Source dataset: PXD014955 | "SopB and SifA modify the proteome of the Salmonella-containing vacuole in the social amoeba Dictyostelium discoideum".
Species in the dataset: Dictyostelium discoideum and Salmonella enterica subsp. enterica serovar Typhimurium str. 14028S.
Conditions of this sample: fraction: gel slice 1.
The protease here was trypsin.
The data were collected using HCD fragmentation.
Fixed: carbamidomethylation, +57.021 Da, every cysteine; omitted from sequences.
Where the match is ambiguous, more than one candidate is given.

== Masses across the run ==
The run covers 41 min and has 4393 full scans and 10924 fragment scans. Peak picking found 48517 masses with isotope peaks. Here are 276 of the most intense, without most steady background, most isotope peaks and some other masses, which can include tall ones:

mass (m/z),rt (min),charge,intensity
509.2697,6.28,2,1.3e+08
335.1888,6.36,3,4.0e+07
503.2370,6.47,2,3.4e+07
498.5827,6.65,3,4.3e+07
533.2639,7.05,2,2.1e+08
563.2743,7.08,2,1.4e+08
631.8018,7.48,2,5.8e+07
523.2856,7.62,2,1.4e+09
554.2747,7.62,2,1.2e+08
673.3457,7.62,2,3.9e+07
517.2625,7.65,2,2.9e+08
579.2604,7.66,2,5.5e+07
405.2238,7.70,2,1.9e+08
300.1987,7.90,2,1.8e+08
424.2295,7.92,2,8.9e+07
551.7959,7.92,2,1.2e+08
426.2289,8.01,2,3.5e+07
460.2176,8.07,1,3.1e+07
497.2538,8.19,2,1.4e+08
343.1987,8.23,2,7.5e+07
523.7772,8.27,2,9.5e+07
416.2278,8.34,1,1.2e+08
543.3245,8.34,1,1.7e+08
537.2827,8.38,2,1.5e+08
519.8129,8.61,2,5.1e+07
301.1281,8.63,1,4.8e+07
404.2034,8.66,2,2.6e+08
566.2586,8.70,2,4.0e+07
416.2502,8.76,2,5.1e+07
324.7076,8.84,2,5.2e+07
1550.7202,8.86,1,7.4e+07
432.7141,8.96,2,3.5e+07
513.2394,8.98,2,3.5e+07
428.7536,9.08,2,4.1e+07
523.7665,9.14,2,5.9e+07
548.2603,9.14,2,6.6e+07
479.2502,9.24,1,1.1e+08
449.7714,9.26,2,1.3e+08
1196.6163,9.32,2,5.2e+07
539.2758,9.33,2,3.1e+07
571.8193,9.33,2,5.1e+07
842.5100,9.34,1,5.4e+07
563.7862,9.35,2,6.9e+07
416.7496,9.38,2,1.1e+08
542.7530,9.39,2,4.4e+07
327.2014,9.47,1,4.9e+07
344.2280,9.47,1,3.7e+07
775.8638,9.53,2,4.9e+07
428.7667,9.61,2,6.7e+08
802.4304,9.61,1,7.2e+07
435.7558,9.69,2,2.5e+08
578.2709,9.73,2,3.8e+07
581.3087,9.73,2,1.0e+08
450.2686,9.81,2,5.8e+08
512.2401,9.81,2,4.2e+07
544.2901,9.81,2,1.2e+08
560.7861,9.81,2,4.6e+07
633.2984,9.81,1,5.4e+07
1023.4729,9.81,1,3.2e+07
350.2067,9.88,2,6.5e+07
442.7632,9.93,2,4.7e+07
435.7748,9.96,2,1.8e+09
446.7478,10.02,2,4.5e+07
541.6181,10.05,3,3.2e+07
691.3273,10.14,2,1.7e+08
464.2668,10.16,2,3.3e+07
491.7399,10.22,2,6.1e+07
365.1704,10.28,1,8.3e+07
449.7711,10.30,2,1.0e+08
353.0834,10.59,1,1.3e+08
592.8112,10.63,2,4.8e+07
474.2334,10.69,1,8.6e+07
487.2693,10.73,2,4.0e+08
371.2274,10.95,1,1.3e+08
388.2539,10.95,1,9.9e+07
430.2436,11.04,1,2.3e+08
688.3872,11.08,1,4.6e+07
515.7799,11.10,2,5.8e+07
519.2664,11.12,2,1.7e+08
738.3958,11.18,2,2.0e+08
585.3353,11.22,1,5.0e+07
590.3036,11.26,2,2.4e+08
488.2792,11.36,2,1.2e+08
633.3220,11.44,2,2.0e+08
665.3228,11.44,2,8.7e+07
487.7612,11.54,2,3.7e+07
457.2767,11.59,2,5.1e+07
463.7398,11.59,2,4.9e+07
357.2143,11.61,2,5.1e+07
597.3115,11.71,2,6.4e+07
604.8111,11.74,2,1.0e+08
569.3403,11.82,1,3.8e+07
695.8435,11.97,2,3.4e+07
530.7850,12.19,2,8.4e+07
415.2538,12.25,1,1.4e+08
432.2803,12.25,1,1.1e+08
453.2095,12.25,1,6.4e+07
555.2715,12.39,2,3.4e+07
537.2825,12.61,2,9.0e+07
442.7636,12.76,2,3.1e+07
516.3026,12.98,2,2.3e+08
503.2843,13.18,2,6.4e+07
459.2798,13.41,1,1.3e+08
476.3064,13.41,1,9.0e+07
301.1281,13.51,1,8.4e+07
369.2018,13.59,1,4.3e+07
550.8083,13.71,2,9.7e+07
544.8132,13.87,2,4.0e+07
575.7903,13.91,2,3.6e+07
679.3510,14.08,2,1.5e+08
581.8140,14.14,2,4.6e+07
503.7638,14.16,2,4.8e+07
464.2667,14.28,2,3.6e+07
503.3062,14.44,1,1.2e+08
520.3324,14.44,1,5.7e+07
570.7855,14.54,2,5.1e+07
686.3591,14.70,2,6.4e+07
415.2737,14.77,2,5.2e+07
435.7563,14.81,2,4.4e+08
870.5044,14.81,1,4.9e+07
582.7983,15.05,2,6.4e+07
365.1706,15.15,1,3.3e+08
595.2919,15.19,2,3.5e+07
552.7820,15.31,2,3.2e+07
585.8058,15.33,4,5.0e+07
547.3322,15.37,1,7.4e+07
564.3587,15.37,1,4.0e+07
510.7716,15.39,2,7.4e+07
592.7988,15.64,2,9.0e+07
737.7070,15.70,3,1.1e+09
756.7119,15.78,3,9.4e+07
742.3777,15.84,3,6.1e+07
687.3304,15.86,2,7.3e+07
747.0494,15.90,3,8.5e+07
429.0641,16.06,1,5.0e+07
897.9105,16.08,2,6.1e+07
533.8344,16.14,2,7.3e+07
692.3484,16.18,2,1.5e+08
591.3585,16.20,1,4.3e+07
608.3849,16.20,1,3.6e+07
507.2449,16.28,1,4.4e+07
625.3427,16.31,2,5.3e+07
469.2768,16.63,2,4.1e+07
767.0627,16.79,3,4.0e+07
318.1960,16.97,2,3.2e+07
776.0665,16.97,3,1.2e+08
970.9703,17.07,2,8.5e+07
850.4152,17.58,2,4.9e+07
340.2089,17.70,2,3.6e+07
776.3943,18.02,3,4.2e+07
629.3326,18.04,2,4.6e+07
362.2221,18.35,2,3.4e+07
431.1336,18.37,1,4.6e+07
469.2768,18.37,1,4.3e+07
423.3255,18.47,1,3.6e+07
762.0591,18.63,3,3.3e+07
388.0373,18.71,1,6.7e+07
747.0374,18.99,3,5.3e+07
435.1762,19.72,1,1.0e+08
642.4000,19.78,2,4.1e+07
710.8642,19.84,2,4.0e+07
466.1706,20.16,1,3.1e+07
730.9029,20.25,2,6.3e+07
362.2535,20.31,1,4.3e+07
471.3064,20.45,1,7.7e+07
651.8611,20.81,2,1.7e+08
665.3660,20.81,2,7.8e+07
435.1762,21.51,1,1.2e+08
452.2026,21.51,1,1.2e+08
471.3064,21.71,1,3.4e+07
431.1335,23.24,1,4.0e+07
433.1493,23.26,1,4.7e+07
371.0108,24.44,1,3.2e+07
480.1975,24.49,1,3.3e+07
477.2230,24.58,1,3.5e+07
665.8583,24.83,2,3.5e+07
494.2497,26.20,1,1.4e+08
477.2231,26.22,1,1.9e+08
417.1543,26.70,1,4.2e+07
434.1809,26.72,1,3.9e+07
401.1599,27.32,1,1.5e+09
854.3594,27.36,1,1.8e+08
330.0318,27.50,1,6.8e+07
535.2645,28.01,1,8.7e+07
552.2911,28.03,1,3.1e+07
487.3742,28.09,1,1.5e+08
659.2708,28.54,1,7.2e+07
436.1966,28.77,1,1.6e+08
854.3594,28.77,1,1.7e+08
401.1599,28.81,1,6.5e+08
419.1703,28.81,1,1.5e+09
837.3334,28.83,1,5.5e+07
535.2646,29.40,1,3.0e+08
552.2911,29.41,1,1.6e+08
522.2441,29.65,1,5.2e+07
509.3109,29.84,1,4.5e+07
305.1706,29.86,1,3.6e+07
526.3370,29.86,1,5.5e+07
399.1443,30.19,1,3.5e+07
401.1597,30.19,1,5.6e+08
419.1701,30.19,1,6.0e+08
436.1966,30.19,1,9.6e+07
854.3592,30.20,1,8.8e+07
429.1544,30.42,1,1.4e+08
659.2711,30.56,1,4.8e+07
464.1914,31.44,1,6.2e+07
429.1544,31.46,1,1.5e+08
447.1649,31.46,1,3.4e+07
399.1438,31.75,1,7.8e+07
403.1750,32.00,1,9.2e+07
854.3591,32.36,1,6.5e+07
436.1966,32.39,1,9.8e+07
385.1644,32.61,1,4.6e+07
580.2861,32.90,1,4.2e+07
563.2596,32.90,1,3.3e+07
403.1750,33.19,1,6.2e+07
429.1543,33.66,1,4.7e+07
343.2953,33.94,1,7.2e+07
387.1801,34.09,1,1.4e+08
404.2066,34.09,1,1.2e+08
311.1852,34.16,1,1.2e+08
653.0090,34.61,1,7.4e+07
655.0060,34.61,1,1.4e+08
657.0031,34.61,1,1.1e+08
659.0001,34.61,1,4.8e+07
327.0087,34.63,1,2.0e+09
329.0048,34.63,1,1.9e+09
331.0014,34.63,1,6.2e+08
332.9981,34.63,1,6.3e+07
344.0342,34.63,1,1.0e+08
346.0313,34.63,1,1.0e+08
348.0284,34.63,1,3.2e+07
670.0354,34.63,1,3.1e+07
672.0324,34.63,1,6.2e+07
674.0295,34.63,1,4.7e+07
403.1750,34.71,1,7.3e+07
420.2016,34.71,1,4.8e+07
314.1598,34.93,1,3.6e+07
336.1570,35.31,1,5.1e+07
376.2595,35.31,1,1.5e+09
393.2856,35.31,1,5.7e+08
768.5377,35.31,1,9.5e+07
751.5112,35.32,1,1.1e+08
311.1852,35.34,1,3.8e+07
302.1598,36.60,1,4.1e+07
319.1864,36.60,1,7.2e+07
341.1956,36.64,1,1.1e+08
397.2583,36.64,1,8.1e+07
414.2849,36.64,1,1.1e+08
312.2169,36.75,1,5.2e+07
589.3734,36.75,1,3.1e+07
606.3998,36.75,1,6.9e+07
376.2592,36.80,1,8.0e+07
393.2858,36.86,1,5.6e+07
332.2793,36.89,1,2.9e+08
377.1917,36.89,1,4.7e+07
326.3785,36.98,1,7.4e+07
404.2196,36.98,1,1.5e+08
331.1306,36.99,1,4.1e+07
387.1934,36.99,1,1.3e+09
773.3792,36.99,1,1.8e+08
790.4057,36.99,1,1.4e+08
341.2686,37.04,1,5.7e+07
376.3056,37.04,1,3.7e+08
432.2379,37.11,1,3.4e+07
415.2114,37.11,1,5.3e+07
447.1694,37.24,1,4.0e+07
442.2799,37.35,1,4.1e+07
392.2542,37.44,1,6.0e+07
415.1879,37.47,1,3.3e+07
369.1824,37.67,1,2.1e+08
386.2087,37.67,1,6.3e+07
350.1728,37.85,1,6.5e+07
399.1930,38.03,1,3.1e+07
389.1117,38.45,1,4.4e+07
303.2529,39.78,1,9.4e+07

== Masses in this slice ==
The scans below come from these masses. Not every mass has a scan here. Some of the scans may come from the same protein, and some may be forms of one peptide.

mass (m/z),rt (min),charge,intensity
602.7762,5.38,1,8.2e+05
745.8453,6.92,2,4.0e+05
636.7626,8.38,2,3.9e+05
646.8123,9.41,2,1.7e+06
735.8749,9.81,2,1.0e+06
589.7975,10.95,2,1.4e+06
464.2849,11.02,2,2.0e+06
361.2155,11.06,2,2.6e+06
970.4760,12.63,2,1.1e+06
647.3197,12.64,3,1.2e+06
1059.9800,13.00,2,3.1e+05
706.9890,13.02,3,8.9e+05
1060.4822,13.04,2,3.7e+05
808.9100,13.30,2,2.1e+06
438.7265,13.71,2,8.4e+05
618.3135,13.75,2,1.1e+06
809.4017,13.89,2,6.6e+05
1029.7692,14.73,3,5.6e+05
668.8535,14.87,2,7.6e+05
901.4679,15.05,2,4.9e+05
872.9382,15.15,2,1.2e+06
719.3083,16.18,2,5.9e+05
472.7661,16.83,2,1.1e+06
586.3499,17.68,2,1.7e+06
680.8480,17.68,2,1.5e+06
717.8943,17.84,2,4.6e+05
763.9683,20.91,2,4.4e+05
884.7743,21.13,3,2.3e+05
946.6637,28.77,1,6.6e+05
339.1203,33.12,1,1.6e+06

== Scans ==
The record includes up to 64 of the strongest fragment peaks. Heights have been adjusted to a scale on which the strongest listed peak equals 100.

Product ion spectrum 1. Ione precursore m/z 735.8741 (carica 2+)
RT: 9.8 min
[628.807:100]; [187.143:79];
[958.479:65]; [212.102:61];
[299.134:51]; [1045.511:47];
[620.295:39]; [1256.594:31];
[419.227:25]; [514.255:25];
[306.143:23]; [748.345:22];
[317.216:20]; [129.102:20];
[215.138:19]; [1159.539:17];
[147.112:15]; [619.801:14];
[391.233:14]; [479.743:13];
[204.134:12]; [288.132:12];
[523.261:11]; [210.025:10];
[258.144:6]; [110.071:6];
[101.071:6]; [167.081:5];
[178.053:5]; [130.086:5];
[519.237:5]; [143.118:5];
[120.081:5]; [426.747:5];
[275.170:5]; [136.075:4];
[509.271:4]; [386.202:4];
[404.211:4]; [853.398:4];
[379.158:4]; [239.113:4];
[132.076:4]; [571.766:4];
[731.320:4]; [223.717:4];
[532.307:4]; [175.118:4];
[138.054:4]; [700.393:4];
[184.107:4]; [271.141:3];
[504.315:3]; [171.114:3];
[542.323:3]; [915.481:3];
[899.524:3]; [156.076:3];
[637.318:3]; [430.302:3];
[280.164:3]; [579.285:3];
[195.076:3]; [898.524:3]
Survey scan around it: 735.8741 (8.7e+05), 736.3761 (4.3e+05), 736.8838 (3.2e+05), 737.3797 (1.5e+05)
Call: TLPNSPIQTDEQK (99%)
Peak labels: 147.112 y1, 275.170 y2, 404.211 y3, 519.237 y4, 748.345 y6, 958.479 y8, 479.743 y8++, 1045.511 y9, 523.261 y9++, 1256.594 y11, 628.807 y11++, 215.138 b2, 129.102 y1-H2O, 130.086 y1-NH3, 258.144 y2-NH3, 386.202 y3-H2O, 731.320 y6-NH3, 514.255 y9-H2O++, 571.766 y10-NH3++, 619.801 y11-H2O++, 187.143 a2, 184.107 PN-CO internal, 212.102 PN internal, 299.134 PNS internal, 509.271 PNSPI internal, 101.071 Imm-Q

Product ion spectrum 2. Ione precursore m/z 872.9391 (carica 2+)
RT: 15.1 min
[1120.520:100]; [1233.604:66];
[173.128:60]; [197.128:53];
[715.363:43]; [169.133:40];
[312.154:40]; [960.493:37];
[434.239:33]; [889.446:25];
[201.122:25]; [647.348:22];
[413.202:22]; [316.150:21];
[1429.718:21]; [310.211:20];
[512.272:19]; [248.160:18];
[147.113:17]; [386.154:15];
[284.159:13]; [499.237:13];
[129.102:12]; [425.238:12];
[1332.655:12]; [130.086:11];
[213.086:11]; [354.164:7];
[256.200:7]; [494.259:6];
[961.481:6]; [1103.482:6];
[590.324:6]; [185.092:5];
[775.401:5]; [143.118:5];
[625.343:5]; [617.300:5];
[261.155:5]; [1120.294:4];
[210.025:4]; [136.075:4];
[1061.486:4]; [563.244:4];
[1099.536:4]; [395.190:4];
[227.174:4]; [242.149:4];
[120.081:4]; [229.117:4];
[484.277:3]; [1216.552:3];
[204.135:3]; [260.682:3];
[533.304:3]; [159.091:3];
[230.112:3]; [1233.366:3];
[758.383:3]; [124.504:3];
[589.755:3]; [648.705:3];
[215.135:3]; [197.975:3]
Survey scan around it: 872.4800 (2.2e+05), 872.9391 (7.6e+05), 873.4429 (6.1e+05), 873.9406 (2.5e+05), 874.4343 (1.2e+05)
Call: SIDPVICANQGGVWTK (99%)
Peak labels: 147.113 y1, 248.160 y2, 434.239 y3, 533.304 y4, 590.324 y5, 647.348 y6, 775.401 y7, 889.446 y8, 960.493 y9, 1120.520 y10, 1233.604 y11, 617.300 y11++, 1332.655 y12, 1429.718 y13, 715.363 y13++, 201.122 b2, 316.150 b3, 413.202 b4, 512.272 b5, 625.343 b6, 129.102 y1-H2O, 130.086 y1-NH3, 758.383 y7-NH3, 1103.482 y10-NH3, 395.190 b4-H2O, 494.259 b5-H2O, 173.128 a2, 484.277 a5, 169.133 PV-CO internal, 185.092 DP-CO internal, 197.128 PV internal, 213.086 DP internal, 229.117 ID internal, 310.211 PVI internal, 312.154 DPV internal, 425.238 IDPV internal, 159.091 Imm-W

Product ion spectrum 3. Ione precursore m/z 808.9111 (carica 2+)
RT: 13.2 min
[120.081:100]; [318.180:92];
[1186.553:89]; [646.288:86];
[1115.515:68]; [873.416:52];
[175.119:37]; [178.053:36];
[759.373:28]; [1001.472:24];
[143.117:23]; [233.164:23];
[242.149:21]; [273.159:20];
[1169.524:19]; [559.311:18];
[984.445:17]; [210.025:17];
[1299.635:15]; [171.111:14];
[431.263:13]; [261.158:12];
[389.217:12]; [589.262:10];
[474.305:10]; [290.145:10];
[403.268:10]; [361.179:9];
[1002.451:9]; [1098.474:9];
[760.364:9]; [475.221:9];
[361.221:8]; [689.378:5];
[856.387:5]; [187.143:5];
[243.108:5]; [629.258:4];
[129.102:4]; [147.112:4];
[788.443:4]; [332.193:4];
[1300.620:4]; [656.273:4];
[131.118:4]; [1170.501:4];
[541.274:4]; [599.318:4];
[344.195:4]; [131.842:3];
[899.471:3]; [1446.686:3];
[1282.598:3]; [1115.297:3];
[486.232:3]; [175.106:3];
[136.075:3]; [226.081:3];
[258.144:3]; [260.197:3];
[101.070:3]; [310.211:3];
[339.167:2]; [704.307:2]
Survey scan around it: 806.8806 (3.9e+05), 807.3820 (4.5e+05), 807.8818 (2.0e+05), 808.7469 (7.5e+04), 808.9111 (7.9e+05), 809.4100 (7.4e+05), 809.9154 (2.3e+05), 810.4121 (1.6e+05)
Call: GLFIANQNIGNNADR (99%)
Peak labels: 175.119 y1, 290.145 y2, 361.179 y3, 475.221 y4, 589.262 y5, 646.288 y6, 759.373 y7, 873.416 y8, 1001.472 y9, 1115.515 y10, 1186.553 y11, 1299.635 y12, 1446.686 y13, 171.111 b2, 318.180 b3, 431.263 b4, 629.258 y6-NH3, 856.387 y8-NH3, 984.445 y9-NH3, 1098.474 y10-NH3, 1169.524 y11-NH3, 1282.598 y12-NH3, 599.318 b6-NH3, 143.117 a2, 403.268 a4, 233.164 LF-CO internal, 243.108 NQ internal, 261.158 LF internal, 332.193 FIA internal, 101.070 Imm-Q, 120.081 Imm-F

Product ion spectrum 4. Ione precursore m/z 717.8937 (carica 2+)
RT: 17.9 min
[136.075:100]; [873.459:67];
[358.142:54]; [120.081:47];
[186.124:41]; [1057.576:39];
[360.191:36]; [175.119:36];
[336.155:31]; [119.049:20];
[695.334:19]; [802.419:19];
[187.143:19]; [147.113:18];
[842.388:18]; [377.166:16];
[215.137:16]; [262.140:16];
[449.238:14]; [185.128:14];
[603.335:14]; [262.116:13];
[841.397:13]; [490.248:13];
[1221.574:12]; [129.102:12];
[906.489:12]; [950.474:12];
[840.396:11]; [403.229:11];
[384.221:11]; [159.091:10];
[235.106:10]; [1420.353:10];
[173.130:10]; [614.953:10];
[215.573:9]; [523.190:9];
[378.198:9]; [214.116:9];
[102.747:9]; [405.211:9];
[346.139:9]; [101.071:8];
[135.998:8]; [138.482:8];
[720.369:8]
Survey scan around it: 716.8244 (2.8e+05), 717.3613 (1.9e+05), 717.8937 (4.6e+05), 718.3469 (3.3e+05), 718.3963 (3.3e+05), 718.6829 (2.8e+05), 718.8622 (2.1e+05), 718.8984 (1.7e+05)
Call: LTYAIAQALIDDK (99%)
Peak labels: 147.113 y1, 262.140 y2, 377.166 y3, 490.248 y4, 603.335 y5, 802.419 y7, 873.459 y8, 1057.576 y10, 215.137 b2, 378.198 b3, 449.238 b4, 129.102 y1-H2O, 360.191 b3-H2O, 187.143 a2, 185.128 AI internal, 235.106 YA internal, 336.155 TYA internal, 384.221 AIAQ internal, 101.071 Imm-Q, 136.075 Imm-Y

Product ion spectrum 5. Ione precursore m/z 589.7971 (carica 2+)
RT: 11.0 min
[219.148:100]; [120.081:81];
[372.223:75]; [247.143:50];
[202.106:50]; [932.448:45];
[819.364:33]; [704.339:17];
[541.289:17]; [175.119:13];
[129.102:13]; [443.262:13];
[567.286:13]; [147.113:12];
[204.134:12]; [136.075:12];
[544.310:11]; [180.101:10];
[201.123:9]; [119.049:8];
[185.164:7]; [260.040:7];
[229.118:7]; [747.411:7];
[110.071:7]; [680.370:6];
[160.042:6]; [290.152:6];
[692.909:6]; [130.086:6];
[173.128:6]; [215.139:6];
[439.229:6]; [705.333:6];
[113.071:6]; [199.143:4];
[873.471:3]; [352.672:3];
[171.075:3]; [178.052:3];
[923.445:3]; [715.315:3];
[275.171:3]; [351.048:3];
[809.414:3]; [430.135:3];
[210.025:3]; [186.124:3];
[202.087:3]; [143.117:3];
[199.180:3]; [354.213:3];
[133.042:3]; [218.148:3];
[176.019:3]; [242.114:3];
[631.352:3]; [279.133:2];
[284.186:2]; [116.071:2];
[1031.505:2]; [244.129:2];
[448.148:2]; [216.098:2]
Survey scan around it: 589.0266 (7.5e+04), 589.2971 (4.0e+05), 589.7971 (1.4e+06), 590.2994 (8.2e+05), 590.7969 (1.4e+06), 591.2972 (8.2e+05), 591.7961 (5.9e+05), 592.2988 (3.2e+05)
Call: FVIDCTAPAGK (99%)
Peak labels: 147.113 y1, 204.134 y2, 275.171 y3, 372.223 y4, 443.262 y5, 544.310 y6, 704.339 y7, 352.672 y7++, 819.364 y8, 932.448 y9, 1031.505 y10, 247.143 b2, 129.102 y1-H2O, 130.086 y1-NH3, 186.124 y2-H2O, 354.213 y4-H2O, 219.148 a2, 201.123 ID-CO internal, 229.118 ID internal, 448.148 DCTA internal, 120.081 Imm-F, 133.042 Imm-C(cam)

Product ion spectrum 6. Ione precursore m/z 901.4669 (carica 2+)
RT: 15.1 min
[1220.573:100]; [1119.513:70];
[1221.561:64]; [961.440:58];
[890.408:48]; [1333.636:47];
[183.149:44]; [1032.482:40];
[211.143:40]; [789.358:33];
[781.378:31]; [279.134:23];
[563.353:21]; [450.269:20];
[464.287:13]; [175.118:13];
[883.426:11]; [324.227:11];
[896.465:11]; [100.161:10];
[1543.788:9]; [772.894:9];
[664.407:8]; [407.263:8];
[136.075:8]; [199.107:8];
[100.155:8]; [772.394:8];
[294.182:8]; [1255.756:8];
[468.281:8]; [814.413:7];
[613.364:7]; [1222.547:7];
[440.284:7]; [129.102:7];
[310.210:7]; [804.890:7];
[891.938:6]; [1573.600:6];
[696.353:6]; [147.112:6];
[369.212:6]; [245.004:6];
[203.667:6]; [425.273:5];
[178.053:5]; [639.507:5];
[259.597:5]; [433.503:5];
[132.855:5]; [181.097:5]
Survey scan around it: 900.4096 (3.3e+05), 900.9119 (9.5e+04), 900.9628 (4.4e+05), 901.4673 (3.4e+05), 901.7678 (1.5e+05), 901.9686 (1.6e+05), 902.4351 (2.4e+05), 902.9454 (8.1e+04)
Call: VGTPILTSAATGGEAGGWR with an M+1 precursor (99%)
Peak labels: 175.118 y1, 789.358 y8, 890.408 y9, 961.440 y10, 1032.482 y11, 1119.513 y12, 1220.573 y13, 1333.636 y14, 1543.788 y16, 772.394 y16++, 468.281 b5, 814.413 y17-NH3++, 450.269 b5-H2O, 563.353 b6-H2O, 664.407 b7-H2O, 129.102 a2, 440.284 a5, 181.097 TP-H2O internal, 183.149 PI-CO internal, 199.107 TP internal, 211.143 PI internal, 324.227 PIL internal, 369.212 GTPI internal, 425.273 TPIL internal, 772.894 y16++ iso1

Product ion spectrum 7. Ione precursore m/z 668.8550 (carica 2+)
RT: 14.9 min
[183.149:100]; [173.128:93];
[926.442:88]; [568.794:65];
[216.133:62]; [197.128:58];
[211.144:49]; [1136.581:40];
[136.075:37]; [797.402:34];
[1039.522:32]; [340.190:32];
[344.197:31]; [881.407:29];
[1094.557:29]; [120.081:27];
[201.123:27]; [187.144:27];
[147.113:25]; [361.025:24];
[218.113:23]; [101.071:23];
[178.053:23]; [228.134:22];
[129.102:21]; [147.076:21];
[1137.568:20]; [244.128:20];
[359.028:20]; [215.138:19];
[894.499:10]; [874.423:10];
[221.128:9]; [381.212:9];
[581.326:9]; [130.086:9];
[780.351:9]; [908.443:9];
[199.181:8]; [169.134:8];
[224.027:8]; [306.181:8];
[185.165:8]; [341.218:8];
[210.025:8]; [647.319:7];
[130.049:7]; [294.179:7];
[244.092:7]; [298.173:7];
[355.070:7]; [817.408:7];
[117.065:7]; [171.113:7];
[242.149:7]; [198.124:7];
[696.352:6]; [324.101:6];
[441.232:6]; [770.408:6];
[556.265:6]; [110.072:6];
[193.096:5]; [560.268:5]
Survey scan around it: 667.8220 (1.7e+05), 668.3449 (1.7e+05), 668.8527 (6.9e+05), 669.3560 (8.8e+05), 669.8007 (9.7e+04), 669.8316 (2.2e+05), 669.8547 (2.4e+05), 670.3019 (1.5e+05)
Call: TVPLETDSLSFK (99%)
Peak labels: 147.113 y1, 294.179 y2, 381.212 y3, 581.326 y5, 696.352 y6, 797.402 y7, 926.442 y8, 1039.522 y9, 1136.581 y10, 568.794 y10++, 201.123 b2, 298.173 b3, 129.102 y1-H2O, 130.086 y1-NH3, 908.443 y8-H2O, 173.128 a2, 441.232 PLET internal, 120.081 Imm-F

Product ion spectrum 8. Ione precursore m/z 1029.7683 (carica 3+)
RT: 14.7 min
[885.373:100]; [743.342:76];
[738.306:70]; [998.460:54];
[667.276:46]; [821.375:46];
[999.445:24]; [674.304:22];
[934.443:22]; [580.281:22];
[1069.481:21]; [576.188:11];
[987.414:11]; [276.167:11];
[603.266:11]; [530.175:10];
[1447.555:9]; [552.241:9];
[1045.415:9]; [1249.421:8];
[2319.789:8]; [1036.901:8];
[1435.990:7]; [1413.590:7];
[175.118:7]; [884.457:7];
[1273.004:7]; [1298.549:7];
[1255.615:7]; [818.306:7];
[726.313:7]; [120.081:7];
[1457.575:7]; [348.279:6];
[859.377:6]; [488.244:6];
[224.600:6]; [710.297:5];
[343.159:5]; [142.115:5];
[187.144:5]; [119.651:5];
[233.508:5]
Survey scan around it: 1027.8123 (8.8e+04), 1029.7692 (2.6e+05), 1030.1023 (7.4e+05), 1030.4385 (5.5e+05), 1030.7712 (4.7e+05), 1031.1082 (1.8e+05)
Call: TLNHNYPM(+15.99)TDDELNDDNALFADM(+15.99)ETR (99%)
Peak labels: 175.118 y1, 276.167 y2, 552.241 y4, 667.276 y5, 738.306 y6, 885.373 y7, 998.460 y8, 1069.481 y9, 1298.549 y11, 1413.590 y12, 580.281 b5, 743.342 b6, 1447.555 b12, 1045.415 b18++, 488.244 y4-CH4SO, 603.266 y5-CH4SO, 674.304 y6-CH4SO, 821.375 y7-CH4SO, 726.313 b6-NH3, 1036.901 b18-NH3++, 187.144 a2, 343.159 LND internal, 120.081 Imm-F

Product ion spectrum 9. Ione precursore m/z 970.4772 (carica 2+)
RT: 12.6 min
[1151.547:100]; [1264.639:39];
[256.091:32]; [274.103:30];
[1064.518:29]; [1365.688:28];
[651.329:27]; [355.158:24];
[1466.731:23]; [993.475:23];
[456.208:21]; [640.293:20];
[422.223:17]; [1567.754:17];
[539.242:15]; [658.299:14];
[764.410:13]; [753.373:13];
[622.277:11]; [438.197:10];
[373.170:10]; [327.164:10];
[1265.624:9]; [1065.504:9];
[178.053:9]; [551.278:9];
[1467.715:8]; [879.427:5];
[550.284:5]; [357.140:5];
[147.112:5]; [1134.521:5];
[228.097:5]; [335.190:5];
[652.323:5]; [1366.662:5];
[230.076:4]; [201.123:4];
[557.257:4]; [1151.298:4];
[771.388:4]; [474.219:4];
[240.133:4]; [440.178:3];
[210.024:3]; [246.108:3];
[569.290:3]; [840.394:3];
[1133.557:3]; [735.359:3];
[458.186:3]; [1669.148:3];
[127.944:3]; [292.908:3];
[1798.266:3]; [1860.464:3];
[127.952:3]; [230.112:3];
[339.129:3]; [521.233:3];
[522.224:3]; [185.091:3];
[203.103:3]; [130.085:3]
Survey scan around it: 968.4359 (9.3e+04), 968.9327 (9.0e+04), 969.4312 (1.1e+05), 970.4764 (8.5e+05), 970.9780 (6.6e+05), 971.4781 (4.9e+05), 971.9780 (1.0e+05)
Call: DGTVTTTISANDITQSSTK (99%)
Peak labels: 147.112 y1, 335.190 y3, 422.223 y4, 550.284 y5, 651.329 y6, 764.410 y7, 879.427 y8, 993.475 y9, 1064.518 y10, 1151.547 y11, 1264.639 y12, 1365.688 y13, 1466.731 y14, 1567.754 y15, 274.103 b3, 373.170 b4, 474.219 b5, 130.085 y1-NH3, 1133.557 y11-H2O, 1134.521 y11-NH3, 256.091 b3-H2O, 355.158 b4-H2O, 456.208 b5-H2O, 557.257 b6-H2O, 658.299 b7-H2O, 771.388 b8-H2O, 246.108 a3, 185.091 TT-H2O internal, 201.123 TV internal, 203.103 TT internal, 230.076 ND internal, 230.112 TQ internal

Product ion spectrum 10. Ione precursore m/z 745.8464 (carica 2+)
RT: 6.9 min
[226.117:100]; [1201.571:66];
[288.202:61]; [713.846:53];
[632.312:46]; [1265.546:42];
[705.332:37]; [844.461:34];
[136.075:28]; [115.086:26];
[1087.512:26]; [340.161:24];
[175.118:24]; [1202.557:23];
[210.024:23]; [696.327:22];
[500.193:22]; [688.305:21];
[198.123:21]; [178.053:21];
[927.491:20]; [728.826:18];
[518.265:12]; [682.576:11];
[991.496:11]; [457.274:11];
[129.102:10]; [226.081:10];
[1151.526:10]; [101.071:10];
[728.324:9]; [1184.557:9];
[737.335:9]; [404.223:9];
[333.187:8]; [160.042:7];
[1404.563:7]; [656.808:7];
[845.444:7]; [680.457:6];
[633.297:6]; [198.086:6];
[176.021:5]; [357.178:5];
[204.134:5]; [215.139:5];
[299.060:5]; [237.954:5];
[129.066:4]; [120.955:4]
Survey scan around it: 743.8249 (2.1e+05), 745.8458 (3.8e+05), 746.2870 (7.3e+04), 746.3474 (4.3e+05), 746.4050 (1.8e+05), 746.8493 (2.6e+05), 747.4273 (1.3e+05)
Call: PQNCM(+15.99)VLNNAGTR (99%)
Peak labels: 175.118 y1, 333.187 y3, 404.223 y4, 518.265 y5, 632.312 y6, 844.461 y8, 991.496 y9, 1151.526 y10, 226.117 b2, 340.161 b3, 500.193 b4, 1201.571 y11-CH4SO, 688.305 y12-H2O++, 198.123 a2, 713.846 prec-CH4SO++, 737.335 prec-NH3++, 101.071 Imm-Q

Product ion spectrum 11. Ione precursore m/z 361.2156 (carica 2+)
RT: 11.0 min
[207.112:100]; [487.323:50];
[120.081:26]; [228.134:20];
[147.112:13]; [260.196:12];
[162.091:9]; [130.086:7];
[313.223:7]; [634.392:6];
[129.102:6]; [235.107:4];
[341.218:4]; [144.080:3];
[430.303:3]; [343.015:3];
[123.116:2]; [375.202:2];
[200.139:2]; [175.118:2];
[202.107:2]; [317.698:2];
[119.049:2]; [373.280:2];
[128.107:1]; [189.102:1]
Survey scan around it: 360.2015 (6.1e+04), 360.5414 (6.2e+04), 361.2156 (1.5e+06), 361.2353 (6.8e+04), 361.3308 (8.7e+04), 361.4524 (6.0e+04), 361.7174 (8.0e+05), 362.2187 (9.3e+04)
Call: SFGGLIK (99%)
Peak labels: 147.112 y1, 260.196 y2, 373.280 y3, 430.303 y4, 487.323 y5, 634.392 y6, 317.698 y6++, 235.107 b2, 129.102 y1-H2O, 130.086 y1-NH3, 207.112 a2, 228.134 GGL internal, 341.218 GGLI internal, 375.202 FGGL internal, 120.081 Imm-F

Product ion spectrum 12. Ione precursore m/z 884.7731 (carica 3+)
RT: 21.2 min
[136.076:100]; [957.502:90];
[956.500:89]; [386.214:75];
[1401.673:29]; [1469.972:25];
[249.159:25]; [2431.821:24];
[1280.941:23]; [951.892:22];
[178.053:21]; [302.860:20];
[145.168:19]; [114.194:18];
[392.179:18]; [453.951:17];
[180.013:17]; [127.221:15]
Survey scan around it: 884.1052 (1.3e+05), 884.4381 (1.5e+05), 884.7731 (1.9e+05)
Call: IYDLSSIGYLEYNYPSTSVVPNR with an M+2 precursor (60%); alternatively something unlisted (40%)
Peak labels: 386.214 y3, 956.500 y9, 392.179 b3, 249.159 a2, 136.076 Imm-Y, 957.502 y9 iso1

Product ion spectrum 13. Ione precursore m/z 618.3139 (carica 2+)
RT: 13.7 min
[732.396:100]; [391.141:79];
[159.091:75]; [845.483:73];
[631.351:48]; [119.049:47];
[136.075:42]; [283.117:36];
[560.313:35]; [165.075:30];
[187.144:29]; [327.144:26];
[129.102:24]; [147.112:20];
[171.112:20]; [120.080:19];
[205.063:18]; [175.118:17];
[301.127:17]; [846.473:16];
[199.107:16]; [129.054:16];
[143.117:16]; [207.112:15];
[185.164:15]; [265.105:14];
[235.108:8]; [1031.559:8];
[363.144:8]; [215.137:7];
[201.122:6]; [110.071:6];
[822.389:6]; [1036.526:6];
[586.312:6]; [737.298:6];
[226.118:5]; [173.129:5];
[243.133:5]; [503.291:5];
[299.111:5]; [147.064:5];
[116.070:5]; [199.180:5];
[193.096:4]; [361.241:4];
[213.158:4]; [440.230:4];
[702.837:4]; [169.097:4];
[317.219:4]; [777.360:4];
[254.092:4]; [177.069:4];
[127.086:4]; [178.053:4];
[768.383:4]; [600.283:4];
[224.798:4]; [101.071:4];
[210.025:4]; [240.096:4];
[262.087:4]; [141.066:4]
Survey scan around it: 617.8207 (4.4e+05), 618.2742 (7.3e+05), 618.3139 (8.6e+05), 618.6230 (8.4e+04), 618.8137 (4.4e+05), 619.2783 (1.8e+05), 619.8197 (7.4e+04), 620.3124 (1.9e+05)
Call: M(+15.99)GWLTAGGSLAR (99%)
Peak labels: 175.118 y1, 503.291 y5, 560.313 y6, 631.351 y7, 732.396 y8, 845.483 y9, 1031.559 y10, 205.063 b2, 391.141 b3, 141.066 b2-CH4SO, 327.144 b3-CH4SO, 440.230 b4-CH4SO, 177.069 a2, 363.144 a3, 586.312 prec-CH4SO++, 173.129 SL-CO internal, 187.144 LT-CO internal, 201.122 SL internal, 215.137 LT internal, 159.091 Imm-W

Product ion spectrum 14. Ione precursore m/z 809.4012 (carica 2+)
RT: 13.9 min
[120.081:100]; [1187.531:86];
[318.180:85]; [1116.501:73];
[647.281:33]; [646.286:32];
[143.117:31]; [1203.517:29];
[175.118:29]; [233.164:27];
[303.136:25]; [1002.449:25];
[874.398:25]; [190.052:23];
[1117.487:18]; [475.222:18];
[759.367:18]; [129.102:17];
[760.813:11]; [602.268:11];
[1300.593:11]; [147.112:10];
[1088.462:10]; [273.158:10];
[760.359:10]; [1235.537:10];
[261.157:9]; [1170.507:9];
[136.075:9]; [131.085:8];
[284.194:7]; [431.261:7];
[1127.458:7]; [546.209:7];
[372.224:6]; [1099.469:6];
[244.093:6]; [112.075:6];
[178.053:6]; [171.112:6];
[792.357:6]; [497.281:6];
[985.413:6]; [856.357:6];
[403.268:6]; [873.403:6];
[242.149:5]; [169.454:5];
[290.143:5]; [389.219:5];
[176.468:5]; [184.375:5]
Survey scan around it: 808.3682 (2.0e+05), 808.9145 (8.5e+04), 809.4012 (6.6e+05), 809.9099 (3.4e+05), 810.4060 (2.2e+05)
Against scan 3, the neutral mass is about 0.98 Da heavier. Recurring here: scan 3's b2, b3, b4, y1, y2, y4, y6 and y7. Moved by the same mass: that scan's y8 to 874.398, y9 to 1002.449, y10 to 1116.501, y11 to 1187.531, y12 to 1300.593.
Call: GLFIANQN(+0.98)IGNNADR (85%); alternatively GLFIANQNIGN(+0.98)NADR (5%); alternatively GLFIANQ(+0.98)NIGNNADR (5%)
The peaks do not settle the modification site.
Peak labels (best match): 175.118 y1, 290.143 y2, 475.222 y4, 646.286 y6, 759.367 y7, 874.398 y8, 1002.449 y9, 1116.501 y10, 1187.531 y11, 1300.593 y12, 171.112 b2, 318.180 b3, 431.261 b4, 985.413 y9-NH3, 1099.469 y10-NH3, 1170.507 y11-NH3, 143.117 a2, 403.268 a4, 233.164 LF-CO internal, 244.093 QN(+0.98) internal, 261.157 LF internal, 120.081 Imm-F

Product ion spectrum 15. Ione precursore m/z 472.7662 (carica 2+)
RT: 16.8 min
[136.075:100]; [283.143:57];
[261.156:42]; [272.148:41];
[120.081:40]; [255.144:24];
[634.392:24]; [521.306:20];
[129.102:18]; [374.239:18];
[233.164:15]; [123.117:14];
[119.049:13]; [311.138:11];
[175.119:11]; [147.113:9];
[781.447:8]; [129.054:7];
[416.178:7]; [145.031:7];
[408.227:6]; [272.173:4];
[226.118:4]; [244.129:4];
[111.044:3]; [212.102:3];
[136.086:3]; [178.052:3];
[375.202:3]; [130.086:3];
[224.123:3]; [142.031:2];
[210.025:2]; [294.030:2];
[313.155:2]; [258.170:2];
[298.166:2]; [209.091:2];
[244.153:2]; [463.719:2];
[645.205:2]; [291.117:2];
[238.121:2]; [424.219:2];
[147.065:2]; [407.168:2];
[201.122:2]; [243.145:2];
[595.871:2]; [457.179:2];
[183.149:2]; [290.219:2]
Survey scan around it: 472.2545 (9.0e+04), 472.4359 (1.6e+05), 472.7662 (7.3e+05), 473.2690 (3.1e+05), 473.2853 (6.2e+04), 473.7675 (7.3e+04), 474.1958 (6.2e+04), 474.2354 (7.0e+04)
Call: YFLFLNK (95%)
Peak labels: 147.113 y1, 261.156 y2, 374.239 y3, 521.306 y4, 634.392 y5, 781.447 y6, 311.138 b2, 424.219 b3, 129.102 y1-H2O, 130.086 y1-NH3, 243.145 y2-H2O, 244.129 y2-NH3, 283.143 a2, 375.202 FLN internal, 408.227 FLF internal, 120.081 Imm-F, 136.075 Imm-Y

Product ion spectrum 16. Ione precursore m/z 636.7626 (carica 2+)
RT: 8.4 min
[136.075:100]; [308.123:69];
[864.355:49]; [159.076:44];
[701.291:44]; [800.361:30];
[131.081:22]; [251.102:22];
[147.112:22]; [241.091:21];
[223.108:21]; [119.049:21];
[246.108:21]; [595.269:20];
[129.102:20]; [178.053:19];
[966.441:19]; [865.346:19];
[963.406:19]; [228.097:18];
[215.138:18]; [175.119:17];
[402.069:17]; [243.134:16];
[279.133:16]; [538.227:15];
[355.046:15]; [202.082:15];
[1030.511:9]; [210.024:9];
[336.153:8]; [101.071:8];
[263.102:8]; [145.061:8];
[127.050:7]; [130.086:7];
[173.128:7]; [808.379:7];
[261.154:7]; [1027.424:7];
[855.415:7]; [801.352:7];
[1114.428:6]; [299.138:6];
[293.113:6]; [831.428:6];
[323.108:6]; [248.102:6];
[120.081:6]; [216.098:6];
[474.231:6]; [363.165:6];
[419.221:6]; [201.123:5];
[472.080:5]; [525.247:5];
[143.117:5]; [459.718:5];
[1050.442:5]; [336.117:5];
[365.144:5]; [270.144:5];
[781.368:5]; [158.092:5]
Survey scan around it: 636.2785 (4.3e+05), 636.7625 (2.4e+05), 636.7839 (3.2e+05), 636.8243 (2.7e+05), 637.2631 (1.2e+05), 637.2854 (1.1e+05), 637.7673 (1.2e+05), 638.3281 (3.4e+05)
Call: TGSYYYM(+15.99)S(+27.99)TR (65%); alternatively TGSYYYM(+15.99)ST(+27.99)R (25%)
The peaks do not settle the modification site.
Peak labels (best match): 175.119 y1, 538.227 y4, 701.291 y5, 864.355 y6, 1027.424 y7, 159.076 b2, 246.108 b3, 158.092 y1-NH3, 474.231 y4-CH4SO, 800.361 y6-CH4SO, 228.097 b3-H2O, 131.081 a2, 308.123 GSY internal, 136.075 Imm-Y

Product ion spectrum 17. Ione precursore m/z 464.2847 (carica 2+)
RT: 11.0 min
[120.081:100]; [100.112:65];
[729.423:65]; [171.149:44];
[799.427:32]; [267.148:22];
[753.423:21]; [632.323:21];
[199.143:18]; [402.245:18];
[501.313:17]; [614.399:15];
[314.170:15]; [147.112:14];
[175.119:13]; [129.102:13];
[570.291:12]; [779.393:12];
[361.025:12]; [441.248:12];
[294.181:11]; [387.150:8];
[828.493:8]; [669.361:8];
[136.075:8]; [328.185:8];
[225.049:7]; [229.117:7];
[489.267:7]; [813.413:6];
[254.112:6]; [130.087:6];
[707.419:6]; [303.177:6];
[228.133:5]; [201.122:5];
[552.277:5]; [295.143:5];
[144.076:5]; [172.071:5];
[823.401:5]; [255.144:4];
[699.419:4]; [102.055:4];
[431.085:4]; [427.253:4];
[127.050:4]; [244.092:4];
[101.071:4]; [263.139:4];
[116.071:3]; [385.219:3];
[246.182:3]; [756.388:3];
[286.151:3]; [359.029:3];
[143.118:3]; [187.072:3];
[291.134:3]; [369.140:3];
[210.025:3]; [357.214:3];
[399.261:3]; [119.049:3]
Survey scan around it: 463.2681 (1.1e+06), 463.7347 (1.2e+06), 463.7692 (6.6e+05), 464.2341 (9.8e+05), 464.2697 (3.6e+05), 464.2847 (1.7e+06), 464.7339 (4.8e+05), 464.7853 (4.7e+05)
Call: VVDLVVGAR (99%)
Peak labels: 175.119 y1, 303.177 y3, 402.245 y4, 501.313 y5, 614.399 y6, 729.423 y7, 828.493 y8, 199.143 b2, 314.170 b3, 427.253 b4, 286.151 y3-NH3, 385.219 y4-NH3, 171.149 a2, 399.261 a4, 228.133 VGA internal, 328.185 VDL internal

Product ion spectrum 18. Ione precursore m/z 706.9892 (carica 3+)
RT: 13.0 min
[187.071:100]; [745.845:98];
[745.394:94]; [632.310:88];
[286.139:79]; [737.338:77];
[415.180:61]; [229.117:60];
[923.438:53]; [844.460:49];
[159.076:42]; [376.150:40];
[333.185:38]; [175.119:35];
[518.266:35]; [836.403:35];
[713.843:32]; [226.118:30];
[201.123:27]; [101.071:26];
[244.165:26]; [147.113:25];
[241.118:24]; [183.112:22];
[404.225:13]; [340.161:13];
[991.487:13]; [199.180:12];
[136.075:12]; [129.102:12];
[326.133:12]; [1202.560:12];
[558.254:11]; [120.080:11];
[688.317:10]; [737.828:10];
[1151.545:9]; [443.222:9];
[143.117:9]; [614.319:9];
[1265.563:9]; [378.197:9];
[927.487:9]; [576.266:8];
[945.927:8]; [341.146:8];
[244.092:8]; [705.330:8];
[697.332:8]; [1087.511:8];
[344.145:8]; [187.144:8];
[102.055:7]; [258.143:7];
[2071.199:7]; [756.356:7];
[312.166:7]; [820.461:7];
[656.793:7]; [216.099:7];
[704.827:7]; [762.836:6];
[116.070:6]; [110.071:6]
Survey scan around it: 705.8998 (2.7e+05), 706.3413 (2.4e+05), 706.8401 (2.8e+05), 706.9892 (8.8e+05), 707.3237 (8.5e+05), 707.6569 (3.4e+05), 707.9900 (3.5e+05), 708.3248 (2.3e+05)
Compared with scan 10, the neutral mass is about 628.27 Da heavier. Recurring here: scan 10's y1, y3, y4, y5, y6, y8 and y9.
Call: DAVEVDPQNCM(+15.99)VLNNAGTR (99%)
Peak labels: 175.119 y1, 333.185 y3, 404.225 y4, 518.266 y5, 632.310 y6, 745.394 y7, 844.460 y8, 991.487 y9, 576.266 y10++, 1265.563 y11, 745.845 y13++, 187.071 b2, 286.139 b3, 415.180 b4, 688.317 y12-H2O++, 713.843 y13-CH4SO++, 737.338 y13-NH3++, 159.076 a2, 258.143 a3, 201.123 VE-CO internal, 226.118 PQ internal, 229.117 VE internal, 326.133 EVD-H2O internal, 340.161 PQN internal, 341.146 DPQ internal, 344.145 EVD internal, 101.071 Imm-Q, 102.055 Imm-E

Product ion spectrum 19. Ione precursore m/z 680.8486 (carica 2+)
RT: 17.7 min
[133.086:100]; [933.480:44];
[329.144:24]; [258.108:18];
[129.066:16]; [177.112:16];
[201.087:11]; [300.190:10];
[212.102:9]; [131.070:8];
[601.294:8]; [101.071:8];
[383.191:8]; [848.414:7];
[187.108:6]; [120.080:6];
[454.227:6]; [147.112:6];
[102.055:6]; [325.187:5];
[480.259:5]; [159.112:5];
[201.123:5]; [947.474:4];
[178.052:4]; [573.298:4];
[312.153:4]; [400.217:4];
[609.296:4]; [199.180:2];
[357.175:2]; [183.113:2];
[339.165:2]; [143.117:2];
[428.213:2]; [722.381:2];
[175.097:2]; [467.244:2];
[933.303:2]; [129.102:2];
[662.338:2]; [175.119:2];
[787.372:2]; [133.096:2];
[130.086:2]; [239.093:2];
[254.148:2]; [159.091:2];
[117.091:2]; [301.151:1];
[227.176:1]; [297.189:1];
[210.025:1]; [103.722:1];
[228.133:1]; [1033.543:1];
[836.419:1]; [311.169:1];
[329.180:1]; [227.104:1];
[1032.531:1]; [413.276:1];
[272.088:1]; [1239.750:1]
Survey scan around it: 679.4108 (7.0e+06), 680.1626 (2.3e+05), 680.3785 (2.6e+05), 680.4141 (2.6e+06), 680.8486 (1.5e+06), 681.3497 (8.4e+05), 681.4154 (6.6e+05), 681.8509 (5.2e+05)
Call: GAEAVPNIEFWK (99%)
Peak labels: 147.112 y1, 480.259 y3, 609.296 y4, 722.381 y5, 836.419 y6, 933.480 y7, 467.244 y7++, 129.066 b2, 258.108 b3, 329.144 b4, 428.213 b5, 129.102 y1-H2O, 130.086 y1-NH3, 101.071 a2, 301.151 a4, 400.217 a5, 311.169 VPN internal, 325.187 PNI internal, 339.165 NIE-H2O internal, 357.175 NIE internal, 454.227 PNIE internal, 601.294 PNIEF internal, 787.372 PNIEFW internal, 102.055 Imm-E, 120.080 Imm-F, 159.091 Imm-W
Apparently also in the isolation window: SVLLVWSEEAVK (2+), giving 187.108 b2, 300.190 b3, 413.276 b4, 662.338 y6, 848.414 y7, 947.474 y8

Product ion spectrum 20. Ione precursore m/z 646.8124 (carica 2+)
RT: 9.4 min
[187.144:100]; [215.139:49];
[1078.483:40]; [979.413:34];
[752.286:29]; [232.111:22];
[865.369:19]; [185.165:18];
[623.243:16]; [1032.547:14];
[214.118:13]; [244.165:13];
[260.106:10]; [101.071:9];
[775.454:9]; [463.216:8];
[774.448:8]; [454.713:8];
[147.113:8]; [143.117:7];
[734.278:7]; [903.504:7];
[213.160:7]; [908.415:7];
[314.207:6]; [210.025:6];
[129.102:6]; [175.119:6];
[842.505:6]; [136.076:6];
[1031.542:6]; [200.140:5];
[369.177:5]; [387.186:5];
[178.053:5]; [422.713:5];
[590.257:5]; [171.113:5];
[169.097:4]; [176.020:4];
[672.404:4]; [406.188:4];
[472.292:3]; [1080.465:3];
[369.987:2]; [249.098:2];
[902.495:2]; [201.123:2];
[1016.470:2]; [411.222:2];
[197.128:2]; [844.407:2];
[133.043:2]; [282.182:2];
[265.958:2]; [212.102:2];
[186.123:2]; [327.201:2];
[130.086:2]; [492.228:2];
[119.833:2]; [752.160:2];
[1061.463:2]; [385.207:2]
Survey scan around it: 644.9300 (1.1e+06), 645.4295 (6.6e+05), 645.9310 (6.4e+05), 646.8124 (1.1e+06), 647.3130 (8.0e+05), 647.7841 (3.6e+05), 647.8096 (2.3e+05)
Call: TIVNIECGGSDK (99%)
Peak labels: 147.113 y1, 406.188 y4, 463.216 y5, 623.243 y6, 752.286 y7, 865.369 y8, 979.413 y9, 1078.483 y10, 215.139 b2, 314.207 b3, 129.102 y1-H2O, 130.086 y1-NH3, 734.278 y7-H2O, 1061.463 y10-NH3, 197.128 b2-H2O, 411.222 b4-NH3, 187.144 a2, 185.165 IV-CO internal, 186.123 VN-CO internal, 213.160 IV internal, 214.118 VN internal, 327.201 IVN internal, 133.043 Imm-C(cam)

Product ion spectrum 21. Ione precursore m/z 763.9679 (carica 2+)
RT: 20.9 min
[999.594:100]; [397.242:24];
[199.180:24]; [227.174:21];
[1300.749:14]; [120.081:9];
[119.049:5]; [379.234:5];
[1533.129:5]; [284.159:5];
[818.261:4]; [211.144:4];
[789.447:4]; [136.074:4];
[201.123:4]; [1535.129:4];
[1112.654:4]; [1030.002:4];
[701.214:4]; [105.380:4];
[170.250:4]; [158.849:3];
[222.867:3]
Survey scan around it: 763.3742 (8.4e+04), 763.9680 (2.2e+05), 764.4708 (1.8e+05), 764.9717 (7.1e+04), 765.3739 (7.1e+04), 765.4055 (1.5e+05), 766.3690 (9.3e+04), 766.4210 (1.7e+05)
Call: IISTLPIQLPYIR (90%)
Peak labels: 789.447 y6, 999.594 y8, 1300.749 y11, 227.174 b2, 397.242 b4-H2O, 199.180 a2, 201.123 IS internal, 211.144 LP internal, 136.074 Imm-Y

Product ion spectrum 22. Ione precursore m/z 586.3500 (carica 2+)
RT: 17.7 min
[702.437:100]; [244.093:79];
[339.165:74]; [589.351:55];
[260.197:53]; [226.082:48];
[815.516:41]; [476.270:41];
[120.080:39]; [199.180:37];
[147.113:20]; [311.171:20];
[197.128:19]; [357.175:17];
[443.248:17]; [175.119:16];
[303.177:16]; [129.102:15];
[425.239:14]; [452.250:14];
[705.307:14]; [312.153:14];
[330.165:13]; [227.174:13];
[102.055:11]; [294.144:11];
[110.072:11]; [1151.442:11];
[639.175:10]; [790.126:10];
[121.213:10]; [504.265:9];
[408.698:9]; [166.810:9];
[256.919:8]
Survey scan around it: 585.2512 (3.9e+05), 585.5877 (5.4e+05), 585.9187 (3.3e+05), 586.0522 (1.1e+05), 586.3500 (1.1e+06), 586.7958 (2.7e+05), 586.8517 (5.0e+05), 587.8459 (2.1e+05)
Call: ENLLLLSEIK (99%)
Peak labels: 147.113 y1, 260.197 y2, 476.270 y4, 589.351 y5, 702.437 y6, 815.516 y7, 244.093 b2, 357.175 b3, 129.102 y1-H2O, 226.082 b2-H2O, 339.165 b3-H2O, 452.250 b4-H2O, 102.055 a1, 199.180 LL-CO internal, 227.174 LL internal, 312.153 LSE-H2O internal, 330.165 LSE internal, 443.248 LLSE internal

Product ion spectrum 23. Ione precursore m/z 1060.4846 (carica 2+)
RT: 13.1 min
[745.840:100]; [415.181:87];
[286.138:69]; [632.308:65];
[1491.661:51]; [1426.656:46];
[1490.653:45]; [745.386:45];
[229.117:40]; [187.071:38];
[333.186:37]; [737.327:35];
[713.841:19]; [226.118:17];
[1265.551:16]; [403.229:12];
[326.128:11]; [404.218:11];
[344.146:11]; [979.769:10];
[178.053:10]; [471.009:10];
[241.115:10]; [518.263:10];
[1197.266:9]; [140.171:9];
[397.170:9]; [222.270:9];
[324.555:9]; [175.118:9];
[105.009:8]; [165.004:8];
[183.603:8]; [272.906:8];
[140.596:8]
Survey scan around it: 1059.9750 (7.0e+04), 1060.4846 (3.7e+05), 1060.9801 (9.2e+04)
Call: DAVEVDPQNCM(+15.99)VLNNAGTR with an M+1 precursor (99%)
Peak labels: 175.118 y1, 333.186 y3, 404.218 y4, 518.263 y5, 632.308 y6, 745.386 y7, 1265.551 y11, 1490.653 y13, 745.840 y13++, 187.071 b2, 286.138 b3, 415.181 b4, 713.841 y13-CH4SO++, 737.327 y13-NH3++, 397.170 b4-H2O, 226.118 PQ internal, 229.117 VE internal, 1491.661 y13 iso1

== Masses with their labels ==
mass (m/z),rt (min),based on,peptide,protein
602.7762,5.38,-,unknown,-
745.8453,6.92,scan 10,PQNCM(+15.99)VLNNAGTR,DD3-3
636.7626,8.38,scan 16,TGSYYYM(+15.99)S(+27.99)TR (site uncertain),DD3-3
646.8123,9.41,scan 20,TIVNIECGGSDK,Autophagy-related protein 27 (Q54XB6)
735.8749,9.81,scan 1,TLPNSPIQTDEQK,Major facilitator superfamily (MFS) profile domain-containing protein (Q8T2G9)
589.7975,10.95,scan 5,FVIDCTAPAGK,rpl22 (or a close relative)
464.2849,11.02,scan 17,VVDLVVGAR,Phospholipid-transporting ATPase (Q54RS1)
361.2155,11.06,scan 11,SFGGLIK,Autophagy-related protein 27 (Q54XB6)
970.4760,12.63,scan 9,DGTVTTTISANDITQSSTK,DD3-3
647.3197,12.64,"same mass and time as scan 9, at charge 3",DGTVTTTISANDITQSSTK,DD3-3
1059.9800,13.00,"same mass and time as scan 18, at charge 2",DAVEVDPQNCM(+15.99)VLNNAGTR,DD3-3
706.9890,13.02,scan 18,DAVEVDPQNCM(+15.99)VLNNAGTR,DD3-3
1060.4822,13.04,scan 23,DAVEVDPQNCM(+15.99)VLNNAGTR with an M+1 precursor,DD3-3
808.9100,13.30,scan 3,GLFIANQNIGNNADR,DD3-3
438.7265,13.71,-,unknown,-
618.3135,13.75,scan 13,M(+15.99)GWLTAGGSLAR,Major facilitator superfamily (MFS) profile domain-containing protein (Q8T2G9)
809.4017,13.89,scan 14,GLFIANQN(+0.98)IGNNADR (site uncertain),DD3-3
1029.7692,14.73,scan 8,TLNHNYPM(+15.99)TDDELNDDNALFADM(+15.99)ETR,DD3-3
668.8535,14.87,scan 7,TVPLETDSLSFK,DUF1683 family protein (Q54KR2)
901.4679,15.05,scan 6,VGTPILTSAATGGEAGGWR with an M+1 precursor,DUF1683 family protein (Q54KR2)
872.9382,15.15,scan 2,SIDPVICANQGGVWTK,DD3-3
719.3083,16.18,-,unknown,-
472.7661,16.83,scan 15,YFLFLNK,DUF1683 family protein (Q54KR2)
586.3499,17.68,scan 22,ENLLLLSEIK,DUF1683 family protein (Q54KR2)
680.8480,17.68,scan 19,GAEAVPNIEFWK,Autophagy-related protein 27 (Q54XB6)
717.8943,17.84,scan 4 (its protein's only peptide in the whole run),LTYAIAQALIDDK,DIS3-like exonuclease 2 (Q54XT5) (rests on one peptide)
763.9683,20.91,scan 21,IISTLPIQLPYIR,DUF1683 family protein (Q54KR2)
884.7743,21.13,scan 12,IYDLSSIGYLEYNYPSTSVVPNR with an M+2 precursor (uncertain),"Autophagy-related protein 27 (Q54XB6), if the peptide is right"
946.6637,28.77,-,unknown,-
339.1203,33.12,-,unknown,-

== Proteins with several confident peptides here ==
- Scans 1 and 13: 2 peptides of Major facilitator superfamily (MFS) profile domain-containing protein (DDB_G0272192, Q8T2G9). These scans cover residues 36-48 and 429-440 of its 498 residues.
- Scans 2, 3, 8, 9, 10, 14, 16, 18 and 23: 7 peptides of Protein DD3-3 (DD3-3, Q58A42). These scans cover residues 112-130, 157-171, 241-256, 458-483, 509-527 and 538-547 of its 616 residues.
- Scans 6, 7, 15, 21 and 22: 5 peptides of DUF1683 family protein (DDB_G0287157, Q54KR2). These scans cover residues 129-147, 158-169, 266-272, 1240-1249 and 1389-1401 of its 1524 residues.
- Scans 11, 19 and 20: 3 peptides of Autophagy-related protein 27 (DDB_G0279059, Q54XB6). These scans cover residues 133-144 and 212-230 of its 252 residues. Scan 12 may belong here too.